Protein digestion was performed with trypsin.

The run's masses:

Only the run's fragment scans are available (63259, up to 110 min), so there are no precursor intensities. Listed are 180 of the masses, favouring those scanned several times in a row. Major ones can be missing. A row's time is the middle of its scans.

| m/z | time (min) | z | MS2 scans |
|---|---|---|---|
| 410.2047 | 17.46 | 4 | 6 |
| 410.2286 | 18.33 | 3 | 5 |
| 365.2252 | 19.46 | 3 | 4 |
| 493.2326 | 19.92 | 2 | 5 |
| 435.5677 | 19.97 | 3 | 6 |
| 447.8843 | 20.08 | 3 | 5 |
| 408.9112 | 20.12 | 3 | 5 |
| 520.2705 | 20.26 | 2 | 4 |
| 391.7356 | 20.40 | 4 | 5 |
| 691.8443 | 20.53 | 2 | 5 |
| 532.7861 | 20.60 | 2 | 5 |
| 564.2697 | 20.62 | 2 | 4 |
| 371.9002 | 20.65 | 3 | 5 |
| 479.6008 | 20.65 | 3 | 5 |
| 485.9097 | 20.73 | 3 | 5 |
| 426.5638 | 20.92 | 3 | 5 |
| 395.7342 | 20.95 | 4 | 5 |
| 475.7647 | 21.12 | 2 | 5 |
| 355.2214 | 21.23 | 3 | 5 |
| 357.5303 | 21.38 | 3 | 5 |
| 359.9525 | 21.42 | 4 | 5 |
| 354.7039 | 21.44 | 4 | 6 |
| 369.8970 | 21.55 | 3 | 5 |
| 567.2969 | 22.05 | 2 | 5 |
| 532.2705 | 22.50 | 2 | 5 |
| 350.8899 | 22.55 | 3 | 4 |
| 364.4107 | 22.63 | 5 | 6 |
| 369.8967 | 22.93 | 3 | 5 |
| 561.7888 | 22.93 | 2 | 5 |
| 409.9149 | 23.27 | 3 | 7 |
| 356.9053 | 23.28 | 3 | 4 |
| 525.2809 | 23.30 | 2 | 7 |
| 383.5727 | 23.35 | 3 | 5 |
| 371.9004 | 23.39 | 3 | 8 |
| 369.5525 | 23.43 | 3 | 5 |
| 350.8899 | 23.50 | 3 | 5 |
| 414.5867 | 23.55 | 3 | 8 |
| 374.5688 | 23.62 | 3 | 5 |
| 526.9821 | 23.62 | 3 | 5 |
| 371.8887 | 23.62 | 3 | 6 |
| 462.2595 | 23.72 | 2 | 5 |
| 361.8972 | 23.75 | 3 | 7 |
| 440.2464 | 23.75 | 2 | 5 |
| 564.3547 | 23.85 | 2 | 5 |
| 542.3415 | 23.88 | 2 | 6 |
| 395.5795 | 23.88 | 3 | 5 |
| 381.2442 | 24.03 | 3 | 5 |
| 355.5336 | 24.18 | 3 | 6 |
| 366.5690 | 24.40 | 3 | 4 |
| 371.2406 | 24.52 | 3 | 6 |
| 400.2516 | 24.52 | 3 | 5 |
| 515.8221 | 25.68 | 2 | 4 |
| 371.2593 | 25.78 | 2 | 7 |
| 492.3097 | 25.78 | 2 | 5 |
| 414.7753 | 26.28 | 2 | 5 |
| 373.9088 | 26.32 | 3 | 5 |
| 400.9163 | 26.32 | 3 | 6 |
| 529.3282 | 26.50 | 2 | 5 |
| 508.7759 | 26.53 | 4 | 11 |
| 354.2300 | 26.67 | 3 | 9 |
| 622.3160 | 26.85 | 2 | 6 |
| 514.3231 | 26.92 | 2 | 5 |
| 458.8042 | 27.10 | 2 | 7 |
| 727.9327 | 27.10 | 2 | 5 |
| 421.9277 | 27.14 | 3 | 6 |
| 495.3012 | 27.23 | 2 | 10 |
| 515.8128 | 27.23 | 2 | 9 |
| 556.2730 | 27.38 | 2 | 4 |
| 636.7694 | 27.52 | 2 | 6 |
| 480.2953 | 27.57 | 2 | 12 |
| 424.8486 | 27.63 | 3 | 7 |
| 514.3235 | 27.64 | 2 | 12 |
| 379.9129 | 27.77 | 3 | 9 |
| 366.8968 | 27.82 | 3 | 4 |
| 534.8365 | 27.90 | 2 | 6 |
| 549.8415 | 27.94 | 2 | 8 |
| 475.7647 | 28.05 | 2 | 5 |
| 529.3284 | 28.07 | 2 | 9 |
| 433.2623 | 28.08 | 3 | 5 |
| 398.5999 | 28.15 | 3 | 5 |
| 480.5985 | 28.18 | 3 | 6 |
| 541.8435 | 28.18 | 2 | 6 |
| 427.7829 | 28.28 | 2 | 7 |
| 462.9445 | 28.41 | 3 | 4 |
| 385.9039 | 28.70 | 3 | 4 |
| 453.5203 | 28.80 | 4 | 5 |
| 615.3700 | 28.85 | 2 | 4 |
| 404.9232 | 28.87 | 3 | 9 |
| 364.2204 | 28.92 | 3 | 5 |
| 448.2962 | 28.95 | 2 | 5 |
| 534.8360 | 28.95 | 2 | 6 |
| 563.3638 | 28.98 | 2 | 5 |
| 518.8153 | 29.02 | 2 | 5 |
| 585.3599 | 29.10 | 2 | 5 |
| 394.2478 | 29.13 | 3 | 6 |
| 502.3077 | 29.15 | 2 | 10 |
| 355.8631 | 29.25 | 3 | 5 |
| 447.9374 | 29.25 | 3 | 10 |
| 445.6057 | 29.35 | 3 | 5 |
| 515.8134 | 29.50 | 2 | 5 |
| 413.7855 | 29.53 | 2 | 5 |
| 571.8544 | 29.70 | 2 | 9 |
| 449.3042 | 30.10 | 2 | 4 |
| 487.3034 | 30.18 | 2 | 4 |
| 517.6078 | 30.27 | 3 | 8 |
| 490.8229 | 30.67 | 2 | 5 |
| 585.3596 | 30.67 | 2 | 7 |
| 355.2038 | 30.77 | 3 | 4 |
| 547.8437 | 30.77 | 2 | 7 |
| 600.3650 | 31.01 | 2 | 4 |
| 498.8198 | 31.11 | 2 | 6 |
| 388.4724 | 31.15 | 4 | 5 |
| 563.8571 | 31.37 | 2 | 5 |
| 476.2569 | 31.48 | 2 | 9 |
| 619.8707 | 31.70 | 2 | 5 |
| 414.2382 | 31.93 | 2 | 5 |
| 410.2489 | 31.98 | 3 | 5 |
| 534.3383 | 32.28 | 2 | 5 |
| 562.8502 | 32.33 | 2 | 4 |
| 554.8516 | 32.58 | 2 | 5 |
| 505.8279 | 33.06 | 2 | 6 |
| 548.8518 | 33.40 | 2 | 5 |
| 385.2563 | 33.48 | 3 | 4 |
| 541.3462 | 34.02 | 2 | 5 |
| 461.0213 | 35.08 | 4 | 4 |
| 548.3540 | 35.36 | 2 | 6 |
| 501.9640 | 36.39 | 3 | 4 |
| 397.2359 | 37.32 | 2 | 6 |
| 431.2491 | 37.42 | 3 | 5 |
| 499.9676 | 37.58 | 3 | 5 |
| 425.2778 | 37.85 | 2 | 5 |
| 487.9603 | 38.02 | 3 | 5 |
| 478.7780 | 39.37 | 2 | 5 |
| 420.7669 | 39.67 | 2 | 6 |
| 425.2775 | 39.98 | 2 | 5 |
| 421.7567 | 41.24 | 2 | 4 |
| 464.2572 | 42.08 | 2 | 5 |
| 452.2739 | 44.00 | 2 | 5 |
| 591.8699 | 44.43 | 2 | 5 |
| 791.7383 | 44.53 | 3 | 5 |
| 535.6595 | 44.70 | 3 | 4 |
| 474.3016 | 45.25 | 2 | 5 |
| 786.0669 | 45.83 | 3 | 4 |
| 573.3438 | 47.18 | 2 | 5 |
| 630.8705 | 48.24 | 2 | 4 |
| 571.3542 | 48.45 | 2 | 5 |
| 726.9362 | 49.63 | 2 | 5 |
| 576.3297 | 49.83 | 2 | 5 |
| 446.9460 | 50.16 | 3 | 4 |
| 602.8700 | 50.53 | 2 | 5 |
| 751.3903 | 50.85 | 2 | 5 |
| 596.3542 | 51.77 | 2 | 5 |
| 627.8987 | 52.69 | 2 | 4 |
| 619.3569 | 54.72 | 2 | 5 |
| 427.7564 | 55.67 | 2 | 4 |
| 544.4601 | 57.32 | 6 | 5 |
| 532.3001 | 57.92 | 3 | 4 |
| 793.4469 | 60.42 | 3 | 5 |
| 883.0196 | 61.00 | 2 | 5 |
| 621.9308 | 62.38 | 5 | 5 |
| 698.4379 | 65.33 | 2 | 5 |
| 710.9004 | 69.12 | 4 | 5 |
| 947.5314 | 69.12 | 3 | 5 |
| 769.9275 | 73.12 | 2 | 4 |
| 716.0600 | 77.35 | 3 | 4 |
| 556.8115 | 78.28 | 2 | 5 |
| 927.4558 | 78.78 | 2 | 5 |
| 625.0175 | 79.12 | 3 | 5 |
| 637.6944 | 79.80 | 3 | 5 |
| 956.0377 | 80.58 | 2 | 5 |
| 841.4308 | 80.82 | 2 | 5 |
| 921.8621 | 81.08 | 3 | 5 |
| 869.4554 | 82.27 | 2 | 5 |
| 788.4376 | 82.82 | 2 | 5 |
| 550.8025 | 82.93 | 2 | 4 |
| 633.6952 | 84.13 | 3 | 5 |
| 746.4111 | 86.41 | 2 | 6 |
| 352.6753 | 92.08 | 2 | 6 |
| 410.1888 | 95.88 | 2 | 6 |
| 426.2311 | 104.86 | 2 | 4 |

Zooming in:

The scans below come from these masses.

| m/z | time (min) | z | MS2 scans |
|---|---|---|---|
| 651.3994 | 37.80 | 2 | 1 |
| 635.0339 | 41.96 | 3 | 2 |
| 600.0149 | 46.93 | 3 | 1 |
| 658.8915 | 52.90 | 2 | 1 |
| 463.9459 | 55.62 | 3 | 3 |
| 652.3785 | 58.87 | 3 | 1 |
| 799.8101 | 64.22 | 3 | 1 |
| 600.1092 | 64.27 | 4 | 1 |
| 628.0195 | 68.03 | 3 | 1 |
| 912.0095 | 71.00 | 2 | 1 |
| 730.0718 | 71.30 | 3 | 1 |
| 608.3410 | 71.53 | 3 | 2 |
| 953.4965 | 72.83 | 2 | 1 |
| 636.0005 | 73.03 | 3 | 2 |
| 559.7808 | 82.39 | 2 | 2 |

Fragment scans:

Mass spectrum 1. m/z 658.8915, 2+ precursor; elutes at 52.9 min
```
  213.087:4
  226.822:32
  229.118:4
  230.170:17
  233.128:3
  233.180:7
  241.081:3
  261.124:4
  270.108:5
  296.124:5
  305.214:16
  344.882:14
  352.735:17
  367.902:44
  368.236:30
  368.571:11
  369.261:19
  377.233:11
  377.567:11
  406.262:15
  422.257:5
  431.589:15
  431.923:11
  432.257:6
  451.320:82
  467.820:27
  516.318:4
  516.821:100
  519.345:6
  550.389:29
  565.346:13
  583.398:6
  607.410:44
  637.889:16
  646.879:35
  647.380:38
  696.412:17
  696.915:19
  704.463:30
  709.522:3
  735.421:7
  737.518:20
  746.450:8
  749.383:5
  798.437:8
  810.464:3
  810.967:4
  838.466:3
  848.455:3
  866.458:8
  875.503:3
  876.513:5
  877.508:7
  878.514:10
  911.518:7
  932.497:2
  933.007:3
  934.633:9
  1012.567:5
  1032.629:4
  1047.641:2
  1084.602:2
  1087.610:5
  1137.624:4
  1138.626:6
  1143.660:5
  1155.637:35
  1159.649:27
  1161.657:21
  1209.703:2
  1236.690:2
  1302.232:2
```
Candidate peptides: unidentified

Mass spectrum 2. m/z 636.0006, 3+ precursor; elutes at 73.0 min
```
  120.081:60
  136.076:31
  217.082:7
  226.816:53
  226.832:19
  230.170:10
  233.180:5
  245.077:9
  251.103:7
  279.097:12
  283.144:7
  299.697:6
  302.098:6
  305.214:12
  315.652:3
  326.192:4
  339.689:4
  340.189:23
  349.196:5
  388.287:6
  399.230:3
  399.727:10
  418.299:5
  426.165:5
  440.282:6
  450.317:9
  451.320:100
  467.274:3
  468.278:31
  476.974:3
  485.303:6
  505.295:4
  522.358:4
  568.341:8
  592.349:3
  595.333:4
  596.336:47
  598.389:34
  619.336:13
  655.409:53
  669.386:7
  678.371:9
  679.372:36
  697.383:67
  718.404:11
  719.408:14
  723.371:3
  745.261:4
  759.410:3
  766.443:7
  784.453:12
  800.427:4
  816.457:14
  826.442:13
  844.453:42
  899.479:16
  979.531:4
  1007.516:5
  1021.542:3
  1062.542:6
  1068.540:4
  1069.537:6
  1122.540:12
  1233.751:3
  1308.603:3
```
Candidate peptides:
- (+304.21)-YQTFYDEGFK(+304.21) | 99%
Fragment matches:
Imm-F	120.081
Imm-Y	136.076
int(DE-CO)	217.082
int(DE)	245.077
int(YD-CO)	251.103
int(YD)	279.097
y2^2+	299.697
int(DEG)	302.098
tag ion	305.214
int(FYD)	426.165
a1	440.282
y1	451.320
b1	468.278
a2	568.341
b2	596.336
y2	598.389
y3	655.409
a3	669.386
b3-H2O	679.372
b3	697.383
y4-H2O	766.443
y4	784.453
a4	816.457
b4-H2O	826.442
b4	844.453
y5	899.479
b5	1007.516
y6	1062.542
b6	1122.540
b8	1308.603

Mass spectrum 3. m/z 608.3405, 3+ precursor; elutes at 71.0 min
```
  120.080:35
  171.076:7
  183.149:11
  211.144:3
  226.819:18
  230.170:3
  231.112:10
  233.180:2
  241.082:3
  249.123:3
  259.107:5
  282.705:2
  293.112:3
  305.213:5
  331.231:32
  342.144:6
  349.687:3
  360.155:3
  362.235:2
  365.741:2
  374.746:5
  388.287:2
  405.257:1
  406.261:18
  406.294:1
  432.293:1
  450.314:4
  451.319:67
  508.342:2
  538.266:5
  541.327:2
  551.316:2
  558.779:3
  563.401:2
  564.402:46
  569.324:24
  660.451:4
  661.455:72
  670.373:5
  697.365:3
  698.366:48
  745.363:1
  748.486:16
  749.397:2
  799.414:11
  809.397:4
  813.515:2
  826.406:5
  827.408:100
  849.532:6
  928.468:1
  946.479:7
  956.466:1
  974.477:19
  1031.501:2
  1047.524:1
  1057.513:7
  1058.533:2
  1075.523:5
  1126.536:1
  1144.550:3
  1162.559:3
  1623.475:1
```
Candidate peptides:
- (+304.21)-TYEEFTSPLK(+304.21) | 99%
Fragment matches:
Imm-F	120.080
int(PL-CO)	183.149
int(PL)	211.144
int(FT-H2O)	231.112
int(FT)	249.123
y2^2+	282.705
int(YE)	293.112
tag ion	305.213
y3^2+	331.231
y4-H2O^2+	365.741
y4^2+	374.746
b1	406.261
y1	451.319
a2	541.327
b2-H2O	551.316
y2	564.402
b2	569.324
y3	661.455
a3	670.373
b3	698.366
y4	748.486
a4	799.414
b4-H2O	809.397
b4	827.408
y5	849.532
a5	946.479
b5-H2O	956.466
b5	974.477
a6	1047.524
b6-H2O	1057.513
b6	1075.523
b7-H2O	1144.550
b7	1162.559

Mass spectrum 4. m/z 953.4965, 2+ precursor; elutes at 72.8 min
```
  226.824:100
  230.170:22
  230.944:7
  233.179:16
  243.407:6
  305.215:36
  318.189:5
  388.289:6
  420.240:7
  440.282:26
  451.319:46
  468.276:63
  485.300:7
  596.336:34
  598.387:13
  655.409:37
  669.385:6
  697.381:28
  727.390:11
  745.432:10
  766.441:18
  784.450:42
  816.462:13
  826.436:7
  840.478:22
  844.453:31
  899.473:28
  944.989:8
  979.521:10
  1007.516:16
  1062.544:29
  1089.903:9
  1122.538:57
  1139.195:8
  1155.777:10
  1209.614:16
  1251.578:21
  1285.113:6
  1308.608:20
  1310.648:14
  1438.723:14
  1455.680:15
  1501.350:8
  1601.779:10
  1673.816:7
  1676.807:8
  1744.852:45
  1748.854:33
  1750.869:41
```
Same neutral mass as scan 2, in a different charge state and at about the same time. Shared peaks include that scan's b6, b8, y1, y2, y3, y4, y5 and y6.
Candidate peptides:
- (+304.21)-YQTFYDEGFK(+304.21) | 99%
Fragment matches:
tag ion	305.215
a1	440.282
y1	451.319
b1	468.276
b2	596.336
y2	598.387
y3	655.409
a3	669.385
b3	697.381
y4-H2O	766.441
y4	784.450
a4	816.462
b4-H2O	826.436
b4	844.453
y5	899.473
precursor-NH3^2+	944.989
a5	979.521
b5	1007.516
y6	1062.544
b6	1122.538
y7	1209.614
b7	1251.578
b8	1308.608
y8	1310.648
y9	1438.723
b9	1455.680

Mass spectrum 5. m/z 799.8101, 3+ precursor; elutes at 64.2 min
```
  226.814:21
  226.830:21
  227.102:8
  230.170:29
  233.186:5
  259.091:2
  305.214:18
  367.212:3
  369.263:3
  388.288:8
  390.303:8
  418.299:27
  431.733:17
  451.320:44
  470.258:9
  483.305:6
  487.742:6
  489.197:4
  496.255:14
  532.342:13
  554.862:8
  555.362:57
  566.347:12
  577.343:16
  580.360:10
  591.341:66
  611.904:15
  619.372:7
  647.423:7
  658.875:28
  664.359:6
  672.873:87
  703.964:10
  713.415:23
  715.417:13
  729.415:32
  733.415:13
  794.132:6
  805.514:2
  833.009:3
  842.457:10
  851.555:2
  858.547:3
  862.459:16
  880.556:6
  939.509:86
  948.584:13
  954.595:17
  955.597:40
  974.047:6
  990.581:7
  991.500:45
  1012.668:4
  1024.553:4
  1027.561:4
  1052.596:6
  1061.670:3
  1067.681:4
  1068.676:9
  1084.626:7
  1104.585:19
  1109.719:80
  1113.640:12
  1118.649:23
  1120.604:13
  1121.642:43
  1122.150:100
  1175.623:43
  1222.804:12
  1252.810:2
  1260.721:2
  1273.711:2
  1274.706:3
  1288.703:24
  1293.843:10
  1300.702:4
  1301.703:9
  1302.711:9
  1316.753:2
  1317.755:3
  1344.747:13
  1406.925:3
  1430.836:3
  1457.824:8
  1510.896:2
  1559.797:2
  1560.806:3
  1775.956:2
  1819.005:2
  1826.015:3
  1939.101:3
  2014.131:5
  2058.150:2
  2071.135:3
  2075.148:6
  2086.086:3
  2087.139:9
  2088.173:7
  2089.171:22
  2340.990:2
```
Candidate peptides:
- (+304.21)-INSNEELALPK(+304.21)EK(+304.21) | 99%
Fragment matches:
tag ion	305.214
a1	390.303
b1	418.299
y1	451.320
b2	532.342
y4^2+	555.362
y2	580.360
y5^2+	611.904
b3	619.372
y6^2+	647.423
y7^2+	703.964
b4	733.415
precursor-NH3^3+	794.132
y9^2+	833.009
b5	862.459
b12^2+	974.047
b6	991.500
y3	1012.668
b7	1104.585
y4	1109.719
b8	1175.623
y5	1222.804
b9	1288.703
y6	1293.843
y7	1406.925
Probably mixed in: (+304.21)-K(+304.21)NNSEYIPEFDK(+304.21) [z=3] - y2 566.347, y3 713.415, y4 842.457, b2 851.555, y5 939.509, y6 1052.596, b6 1344.747, b7 1457.824

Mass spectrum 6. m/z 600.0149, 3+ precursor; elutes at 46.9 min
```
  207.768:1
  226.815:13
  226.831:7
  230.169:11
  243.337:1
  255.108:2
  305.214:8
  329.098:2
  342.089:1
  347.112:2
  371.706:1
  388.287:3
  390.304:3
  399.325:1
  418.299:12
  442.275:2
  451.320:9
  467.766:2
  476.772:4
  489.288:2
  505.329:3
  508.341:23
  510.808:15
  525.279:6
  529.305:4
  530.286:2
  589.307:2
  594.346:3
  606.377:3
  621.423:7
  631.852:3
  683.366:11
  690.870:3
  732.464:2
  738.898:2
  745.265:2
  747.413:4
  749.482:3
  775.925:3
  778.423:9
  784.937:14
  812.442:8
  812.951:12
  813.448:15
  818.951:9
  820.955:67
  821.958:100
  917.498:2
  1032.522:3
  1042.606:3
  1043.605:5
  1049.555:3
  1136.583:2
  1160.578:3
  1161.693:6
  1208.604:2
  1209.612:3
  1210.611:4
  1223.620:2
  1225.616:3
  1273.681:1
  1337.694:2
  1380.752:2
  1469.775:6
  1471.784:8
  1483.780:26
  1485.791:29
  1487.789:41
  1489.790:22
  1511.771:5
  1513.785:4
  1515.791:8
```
Candidate peptides:
- (+304.21)-LSTGDRDQIGK(+304.21) | 99%
Fragment matches:
tag ion	305.214
a1	390.304
b1	418.299
y1	451.320
b6^2+	467.766
b2	505.329
y2	508.341
y6^2+	510.808
b7^2+	525.279
b8^2+	589.307
b3	606.377
y3	621.423
y10^2+	690.870
y4	749.482
b5	778.423
b6-NH3	917.498
b7-NH3	1032.522
b7	1049.555
b8-NH3	1160.578

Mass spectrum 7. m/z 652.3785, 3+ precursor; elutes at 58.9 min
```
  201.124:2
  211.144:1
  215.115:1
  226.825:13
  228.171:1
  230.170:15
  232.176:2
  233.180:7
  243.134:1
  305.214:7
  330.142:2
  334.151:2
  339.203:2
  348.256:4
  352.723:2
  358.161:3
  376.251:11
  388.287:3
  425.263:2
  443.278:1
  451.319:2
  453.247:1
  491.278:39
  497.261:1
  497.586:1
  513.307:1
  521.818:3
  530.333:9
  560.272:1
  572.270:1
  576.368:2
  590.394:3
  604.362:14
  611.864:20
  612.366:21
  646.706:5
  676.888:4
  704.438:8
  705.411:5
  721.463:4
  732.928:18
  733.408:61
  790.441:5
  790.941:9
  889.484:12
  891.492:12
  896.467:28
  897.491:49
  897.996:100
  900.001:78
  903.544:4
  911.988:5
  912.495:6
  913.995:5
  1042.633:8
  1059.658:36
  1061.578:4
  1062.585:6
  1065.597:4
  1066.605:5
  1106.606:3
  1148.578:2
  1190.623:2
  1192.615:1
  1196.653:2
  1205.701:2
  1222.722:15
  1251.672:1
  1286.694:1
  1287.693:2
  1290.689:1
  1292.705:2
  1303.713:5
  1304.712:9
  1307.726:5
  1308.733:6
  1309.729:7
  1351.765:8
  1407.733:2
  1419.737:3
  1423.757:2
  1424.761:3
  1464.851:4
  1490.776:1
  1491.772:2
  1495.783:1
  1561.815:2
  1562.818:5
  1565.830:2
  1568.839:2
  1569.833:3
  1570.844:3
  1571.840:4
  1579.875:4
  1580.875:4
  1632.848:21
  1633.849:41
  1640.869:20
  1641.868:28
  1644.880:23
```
Candidate peptides:
- (+304.21)-ADLEYPLQNK(+304.21)R | 99%
Fragment matches:
tag ion	305.214
int(PLQ)	339.203
a1	348.256
y3-NH3^2+	352.723
int(DLE)	358.161
b1	376.251
y4^2+	425.263
int(PLQN)	453.247
b2	491.278
y6-NH3^2+	521.818
y6^2+	530.333
a3	576.368
y2-NH3	590.394
b3	604.362
y7^2+	611.864
y7^2+ M+1	612.366
precursor-NH3^3+	646.706
y3-NH3	704.438
a4	705.411
y3	721.463
y9^2+	732.928
b4	733.408
y10^2+	790.441
b5	896.467
y6-NH3	1042.633
y6	1059.658
b7	1106.606
y7-NH3	1205.701
y7	1222.722
y8	1351.765
y9	1464.851
y10	1579.875
y10 M+1	1580.875

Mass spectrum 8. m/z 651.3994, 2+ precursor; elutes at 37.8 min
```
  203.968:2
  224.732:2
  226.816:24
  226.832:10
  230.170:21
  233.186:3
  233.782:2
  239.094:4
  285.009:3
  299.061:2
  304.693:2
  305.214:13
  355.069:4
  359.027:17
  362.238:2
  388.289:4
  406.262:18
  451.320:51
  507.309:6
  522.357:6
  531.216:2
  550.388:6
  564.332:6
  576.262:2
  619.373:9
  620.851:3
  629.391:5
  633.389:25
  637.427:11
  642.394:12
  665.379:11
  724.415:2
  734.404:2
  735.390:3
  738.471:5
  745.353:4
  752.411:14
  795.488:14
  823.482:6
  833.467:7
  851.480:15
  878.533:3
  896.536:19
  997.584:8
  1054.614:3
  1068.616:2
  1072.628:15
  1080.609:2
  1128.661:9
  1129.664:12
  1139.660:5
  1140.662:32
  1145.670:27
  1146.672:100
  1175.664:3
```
Candidate peptides:
- (+304.21)-TTGTSVK(+304.21) | 99%
Fragment matches:
tag ion	305.214
b1	406.262
y1	451.320
b2	507.309
y2	550.388
b3	564.332
precursor-H2O^2+	642.394
b4	665.379
a5	724.415
b5-H2O	734.404
y4	738.471
b5	752.411
y5	795.488
a6	823.482
b6-H2O	833.467
b6	851.480
y6-H2O	878.533
y6	896.536

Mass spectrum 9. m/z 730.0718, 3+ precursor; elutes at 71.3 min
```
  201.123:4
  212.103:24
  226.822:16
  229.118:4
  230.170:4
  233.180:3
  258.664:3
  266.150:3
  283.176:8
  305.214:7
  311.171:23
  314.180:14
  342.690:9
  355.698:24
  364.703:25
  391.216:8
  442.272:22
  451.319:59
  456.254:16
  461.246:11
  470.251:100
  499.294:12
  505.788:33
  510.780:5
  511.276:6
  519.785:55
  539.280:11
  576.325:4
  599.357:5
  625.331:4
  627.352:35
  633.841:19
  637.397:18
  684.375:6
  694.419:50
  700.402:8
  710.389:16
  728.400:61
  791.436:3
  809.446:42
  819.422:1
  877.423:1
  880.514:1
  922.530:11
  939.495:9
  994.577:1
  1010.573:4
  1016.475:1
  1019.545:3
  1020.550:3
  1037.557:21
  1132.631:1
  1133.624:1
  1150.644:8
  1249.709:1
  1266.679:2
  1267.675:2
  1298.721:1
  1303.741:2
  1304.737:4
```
Candidate peptides:
- (+304.21)-HGQTPNVIDIDGWK(+304.21) | 99%
Fragment matches:
int(ID-CO)	201.123
int(PN)	212.103
int(ID)	229.118
tag ion	305.214
int(PNV)	311.171
b3^2+	314.180
b4-H2O^2+	355.698
b4^2+	364.703
b1	442.272
y1	451.319
b6-H2O^2+	461.246
b6^2+	470.251
b2	499.294
b7-H2O^2+	510.780
b7-NH3^2+	511.276
b7^2+	519.785
int(PNVID)	539.280
b8^2+	576.325
a3	599.357
b9-NH3^2+	625.331
b3	627.352
b9^2+	633.841
y2	637.397
y3	694.419
a4	700.402
b4-H2O	710.389
b4	728.400
y4-H2O	791.436
y4	809.446
y5	922.530
b6	939.495
y6-H2O	1019.545
b7-H2O	1020.550
y6	1037.557
y7-H2O	1132.631
y7	1150.644
y8	1249.709
b9	1266.679
b9 M+1	1267.675

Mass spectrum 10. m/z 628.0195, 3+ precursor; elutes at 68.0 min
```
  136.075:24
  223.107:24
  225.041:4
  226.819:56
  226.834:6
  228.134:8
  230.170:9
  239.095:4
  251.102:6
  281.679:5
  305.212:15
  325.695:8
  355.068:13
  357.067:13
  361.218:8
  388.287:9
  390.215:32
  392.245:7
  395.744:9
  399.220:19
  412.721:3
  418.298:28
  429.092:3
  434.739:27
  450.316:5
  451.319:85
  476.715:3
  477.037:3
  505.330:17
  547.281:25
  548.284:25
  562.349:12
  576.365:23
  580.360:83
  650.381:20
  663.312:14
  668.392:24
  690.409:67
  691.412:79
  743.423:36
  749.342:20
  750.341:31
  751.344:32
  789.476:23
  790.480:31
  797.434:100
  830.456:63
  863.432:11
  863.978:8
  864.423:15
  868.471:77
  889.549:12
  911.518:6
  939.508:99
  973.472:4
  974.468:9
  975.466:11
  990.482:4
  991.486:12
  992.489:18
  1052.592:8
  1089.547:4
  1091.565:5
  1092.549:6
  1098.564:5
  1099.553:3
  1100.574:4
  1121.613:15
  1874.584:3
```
Candidate peptides:
- (+304.21)-LYSEAAISYEK(+304.21) | 95%
Fragment matches:
Imm-Y	136.075
int(YS-CO)	223.107
int(YS)	251.102
y2-H2O^2+	281.679
tag ion	305.212
b1	418.298
y1	451.319
y2-H2O	562.349
y2	580.360
b3-H2O	650.381
b3	668.392
y3	743.423
b4	797.434
y4	830.456
b5	868.471
a6	911.518
b6	939.508
b7	1052.592
b8-H2O	1121.613

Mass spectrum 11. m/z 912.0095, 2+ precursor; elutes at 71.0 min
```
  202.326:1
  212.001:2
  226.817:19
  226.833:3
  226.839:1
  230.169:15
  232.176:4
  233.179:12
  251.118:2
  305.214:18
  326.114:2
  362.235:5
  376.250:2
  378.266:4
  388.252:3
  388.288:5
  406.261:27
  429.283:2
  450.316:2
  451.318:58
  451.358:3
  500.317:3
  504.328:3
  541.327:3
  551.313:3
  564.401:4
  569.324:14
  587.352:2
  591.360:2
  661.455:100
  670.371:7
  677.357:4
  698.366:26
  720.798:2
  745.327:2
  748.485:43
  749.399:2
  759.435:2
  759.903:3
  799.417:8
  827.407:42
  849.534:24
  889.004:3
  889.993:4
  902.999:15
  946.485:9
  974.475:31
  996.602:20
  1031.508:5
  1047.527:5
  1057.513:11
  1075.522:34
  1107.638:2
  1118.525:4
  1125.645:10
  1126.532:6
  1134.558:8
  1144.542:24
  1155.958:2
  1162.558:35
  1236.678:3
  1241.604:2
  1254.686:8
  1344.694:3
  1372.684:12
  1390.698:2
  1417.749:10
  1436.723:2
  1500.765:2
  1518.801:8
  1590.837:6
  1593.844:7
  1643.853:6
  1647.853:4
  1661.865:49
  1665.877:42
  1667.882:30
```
Same neutral mass as scan 3, in a different charge state and at about the same time. Recurring here: scan 3's b5, b6, b7, y1, y2, y3, y4 and y5.
Candidate peptides:
- (+304.21)-TYEEFTSPLK(+304.21) | 99%
Fragment matches:
tag ion	305.214
a1	378.266
b1	406.261
y1	451.318
a2	541.327
b2-H2O	551.313
y2	564.401
b2	569.324
y3	661.455
a3	670.371
b3	698.366
y4	748.485
a4	799.417
b4	827.407
y5	849.534
precursor-H2O^2+	902.999
a5	946.485
b5	974.475
y6	996.602
a6	1047.527
b6-H2O	1057.513
b6	1075.522
y7-H2O	1107.638
y7	1125.645
a7	1134.558
b7-H2O	1144.542
b7	1162.558
y8-H2O	1236.678
b8-H2O	1241.604
y8	1254.686
a9	1344.694
b9	1372.684
y9	1417.749

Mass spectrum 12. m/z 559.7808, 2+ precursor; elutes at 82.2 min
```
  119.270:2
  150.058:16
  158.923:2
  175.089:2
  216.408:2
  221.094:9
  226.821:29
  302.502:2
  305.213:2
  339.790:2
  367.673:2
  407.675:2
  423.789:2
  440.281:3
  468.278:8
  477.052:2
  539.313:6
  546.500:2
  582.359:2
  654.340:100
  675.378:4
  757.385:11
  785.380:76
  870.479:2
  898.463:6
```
Candidate peptides:
- (+304.21)-YADMLAM | 99%
Fragment matches:
y1	150.058
y2	221.094
tag ion	305.213
a1	440.281
b1	468.278
b2	539.313
b3	654.340
a4	757.385
b4	785.380
b5	898.463

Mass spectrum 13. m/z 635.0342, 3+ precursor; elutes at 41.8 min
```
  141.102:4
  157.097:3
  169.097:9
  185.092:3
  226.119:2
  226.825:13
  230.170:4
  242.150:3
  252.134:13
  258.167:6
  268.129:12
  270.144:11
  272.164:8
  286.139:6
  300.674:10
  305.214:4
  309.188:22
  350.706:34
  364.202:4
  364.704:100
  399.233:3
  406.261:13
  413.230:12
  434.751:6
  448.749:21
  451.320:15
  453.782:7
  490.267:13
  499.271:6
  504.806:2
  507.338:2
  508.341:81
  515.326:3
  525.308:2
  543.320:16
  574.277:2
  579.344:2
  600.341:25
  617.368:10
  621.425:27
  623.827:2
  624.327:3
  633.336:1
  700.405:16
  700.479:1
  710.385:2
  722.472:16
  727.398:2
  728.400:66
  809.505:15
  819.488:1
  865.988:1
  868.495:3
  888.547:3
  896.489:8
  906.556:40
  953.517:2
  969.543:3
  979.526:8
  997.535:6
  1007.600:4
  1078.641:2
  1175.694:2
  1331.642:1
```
Candidate peptides:
- (+304.21)-THGQPATPSTIGK(+304.21) | 99%
Fragment matches:
int(PA-CO)	141.102
int(PS-CO)	157.097
int(PA)	169.097
int(PS)	185.092
int(QP)	226.119
int(PAT-H2O)	252.134
int(TPS-H2O)	268.129
int(PAT)	270.144
b2^2+	272.164
int(TPS)	286.139
b3^2+	300.674
tag ion	305.214
b4^2+	364.704
b1	406.261
b5^2+	413.230
b6^2+	448.749
y1	451.320
y6^2+	453.782
b7-H2O^2+	490.267
b7^2+	499.271
y2	508.341
a2	515.326
b2-H2O	525.308
b2	543.320
y9-H2O^2+	579.344
b3	600.341
y3	621.425
a4	700.405
b4-H2O	710.385
y4	722.472
b4	728.400
y5	809.505
a6	868.495
y6-H2O	888.547
b6	896.489
y6	906.556
a7	969.543
b7-H2O	979.526
b7	997.535
y7	1007.600
y8	1078.641
y9	1175.694

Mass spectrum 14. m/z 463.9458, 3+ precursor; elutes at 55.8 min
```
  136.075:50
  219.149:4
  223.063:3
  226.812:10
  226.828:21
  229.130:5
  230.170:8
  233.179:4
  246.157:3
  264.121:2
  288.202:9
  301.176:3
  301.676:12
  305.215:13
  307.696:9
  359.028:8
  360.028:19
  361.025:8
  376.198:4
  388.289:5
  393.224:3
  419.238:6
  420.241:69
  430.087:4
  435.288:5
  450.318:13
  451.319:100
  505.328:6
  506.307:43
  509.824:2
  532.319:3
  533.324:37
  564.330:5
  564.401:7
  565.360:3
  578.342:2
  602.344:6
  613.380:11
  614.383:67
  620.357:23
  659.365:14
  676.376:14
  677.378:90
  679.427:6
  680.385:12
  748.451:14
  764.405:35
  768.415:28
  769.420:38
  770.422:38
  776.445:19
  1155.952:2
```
Candidate peptides:
- (+304.21)-DISGVYK(+304.21) | 99%
Fragment matches:
Imm-Y	136.075
tag ion	305.215
y2^2+	307.696
b1	420.241
y1	451.319
a2	505.328
b2	533.324
b3-H2O	602.344
y2	614.383
b3	620.357
b4-H2O	659.365
b4	677.378
a5	748.451
b5	776.445

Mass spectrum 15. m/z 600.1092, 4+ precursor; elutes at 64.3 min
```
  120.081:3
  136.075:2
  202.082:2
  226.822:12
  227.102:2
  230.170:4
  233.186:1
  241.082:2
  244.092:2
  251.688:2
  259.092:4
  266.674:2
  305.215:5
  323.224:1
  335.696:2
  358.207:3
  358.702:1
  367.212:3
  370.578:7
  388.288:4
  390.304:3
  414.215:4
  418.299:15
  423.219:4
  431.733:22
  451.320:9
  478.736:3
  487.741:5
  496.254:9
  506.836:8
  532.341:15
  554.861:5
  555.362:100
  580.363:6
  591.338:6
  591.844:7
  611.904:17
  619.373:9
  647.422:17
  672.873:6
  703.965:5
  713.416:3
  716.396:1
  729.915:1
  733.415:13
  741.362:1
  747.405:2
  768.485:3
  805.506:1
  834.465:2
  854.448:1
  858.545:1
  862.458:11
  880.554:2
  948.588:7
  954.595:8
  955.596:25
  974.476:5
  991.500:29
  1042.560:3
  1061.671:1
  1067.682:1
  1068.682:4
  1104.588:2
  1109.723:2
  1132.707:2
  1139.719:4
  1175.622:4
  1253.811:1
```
Same neutral mass as scan 5, at another charge and at about the same time. Recurring here: that scan's b8, y1, y2, y4, y4^2+, y5^2+, y6^2+ and y7^2+.
Candidate peptides:
- (+304.21)-INSNEELALPK(+304.21)EK(+304.21) | 99%
Fragment matches:
int(NS)	202.082
int(EE-H2O)	241.082
int(NE)	244.092
int(EE)	259.092
tag ion	305.215
y4^3+	370.578
a1	390.304
b1	418.299
y1	451.320
y3^2+	506.836
b2	532.341
y4^2+	555.362
y2	580.363
y5^2+	611.904
b3	619.373
y6^2+	647.422
y7^2+	703.965
b4-NH3	716.396
b4	733.415
y8^2+	768.485
a5	834.465
b5	862.458
b6-NH3	974.476
b6	991.500
b7	1104.588
y4	1109.723
b8	1175.622

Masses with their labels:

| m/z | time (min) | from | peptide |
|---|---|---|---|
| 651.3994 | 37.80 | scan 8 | (+304.21)-TTGTSVK(+304.21) |
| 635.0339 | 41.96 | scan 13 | (+304.21)-THGQPATPSTIGK(+304.21) |
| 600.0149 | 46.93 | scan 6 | (+304.21)-LSTGDRDQIGK(+304.21) |
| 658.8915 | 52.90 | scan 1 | unknown |
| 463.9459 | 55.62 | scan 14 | (+304.21)-DISGVYK(+304.21) |
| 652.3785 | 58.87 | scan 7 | (+304.21)-ADLEYPLQNK(+304.21)R |
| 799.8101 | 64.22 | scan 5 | (+304.21)-INSNEELALPK(+304.21)EK(+304.21) |
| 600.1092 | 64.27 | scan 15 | (+304.21)-INSNEELALPK(+304.21)EK(+304.21) |
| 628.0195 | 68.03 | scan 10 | (+304.21)-LYSEAAISYEK(+304.21) |
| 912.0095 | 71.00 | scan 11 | (+304.21)-TYEEFTSPLK(+304.21) |
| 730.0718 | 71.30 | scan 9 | (+304.21)-HGQTPNVIDIDGWK(+304.21) |
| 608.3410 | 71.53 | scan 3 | (+304.21)-TYEEFTSPLK(+304.21) |
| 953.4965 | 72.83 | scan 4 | (+304.21)-YQTFYDEGFK(+304.21) |
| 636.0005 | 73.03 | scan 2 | (+304.21)-YQTFYDEGFK(+304.21) |
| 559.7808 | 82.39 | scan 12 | (+304.21)-YADMLAM |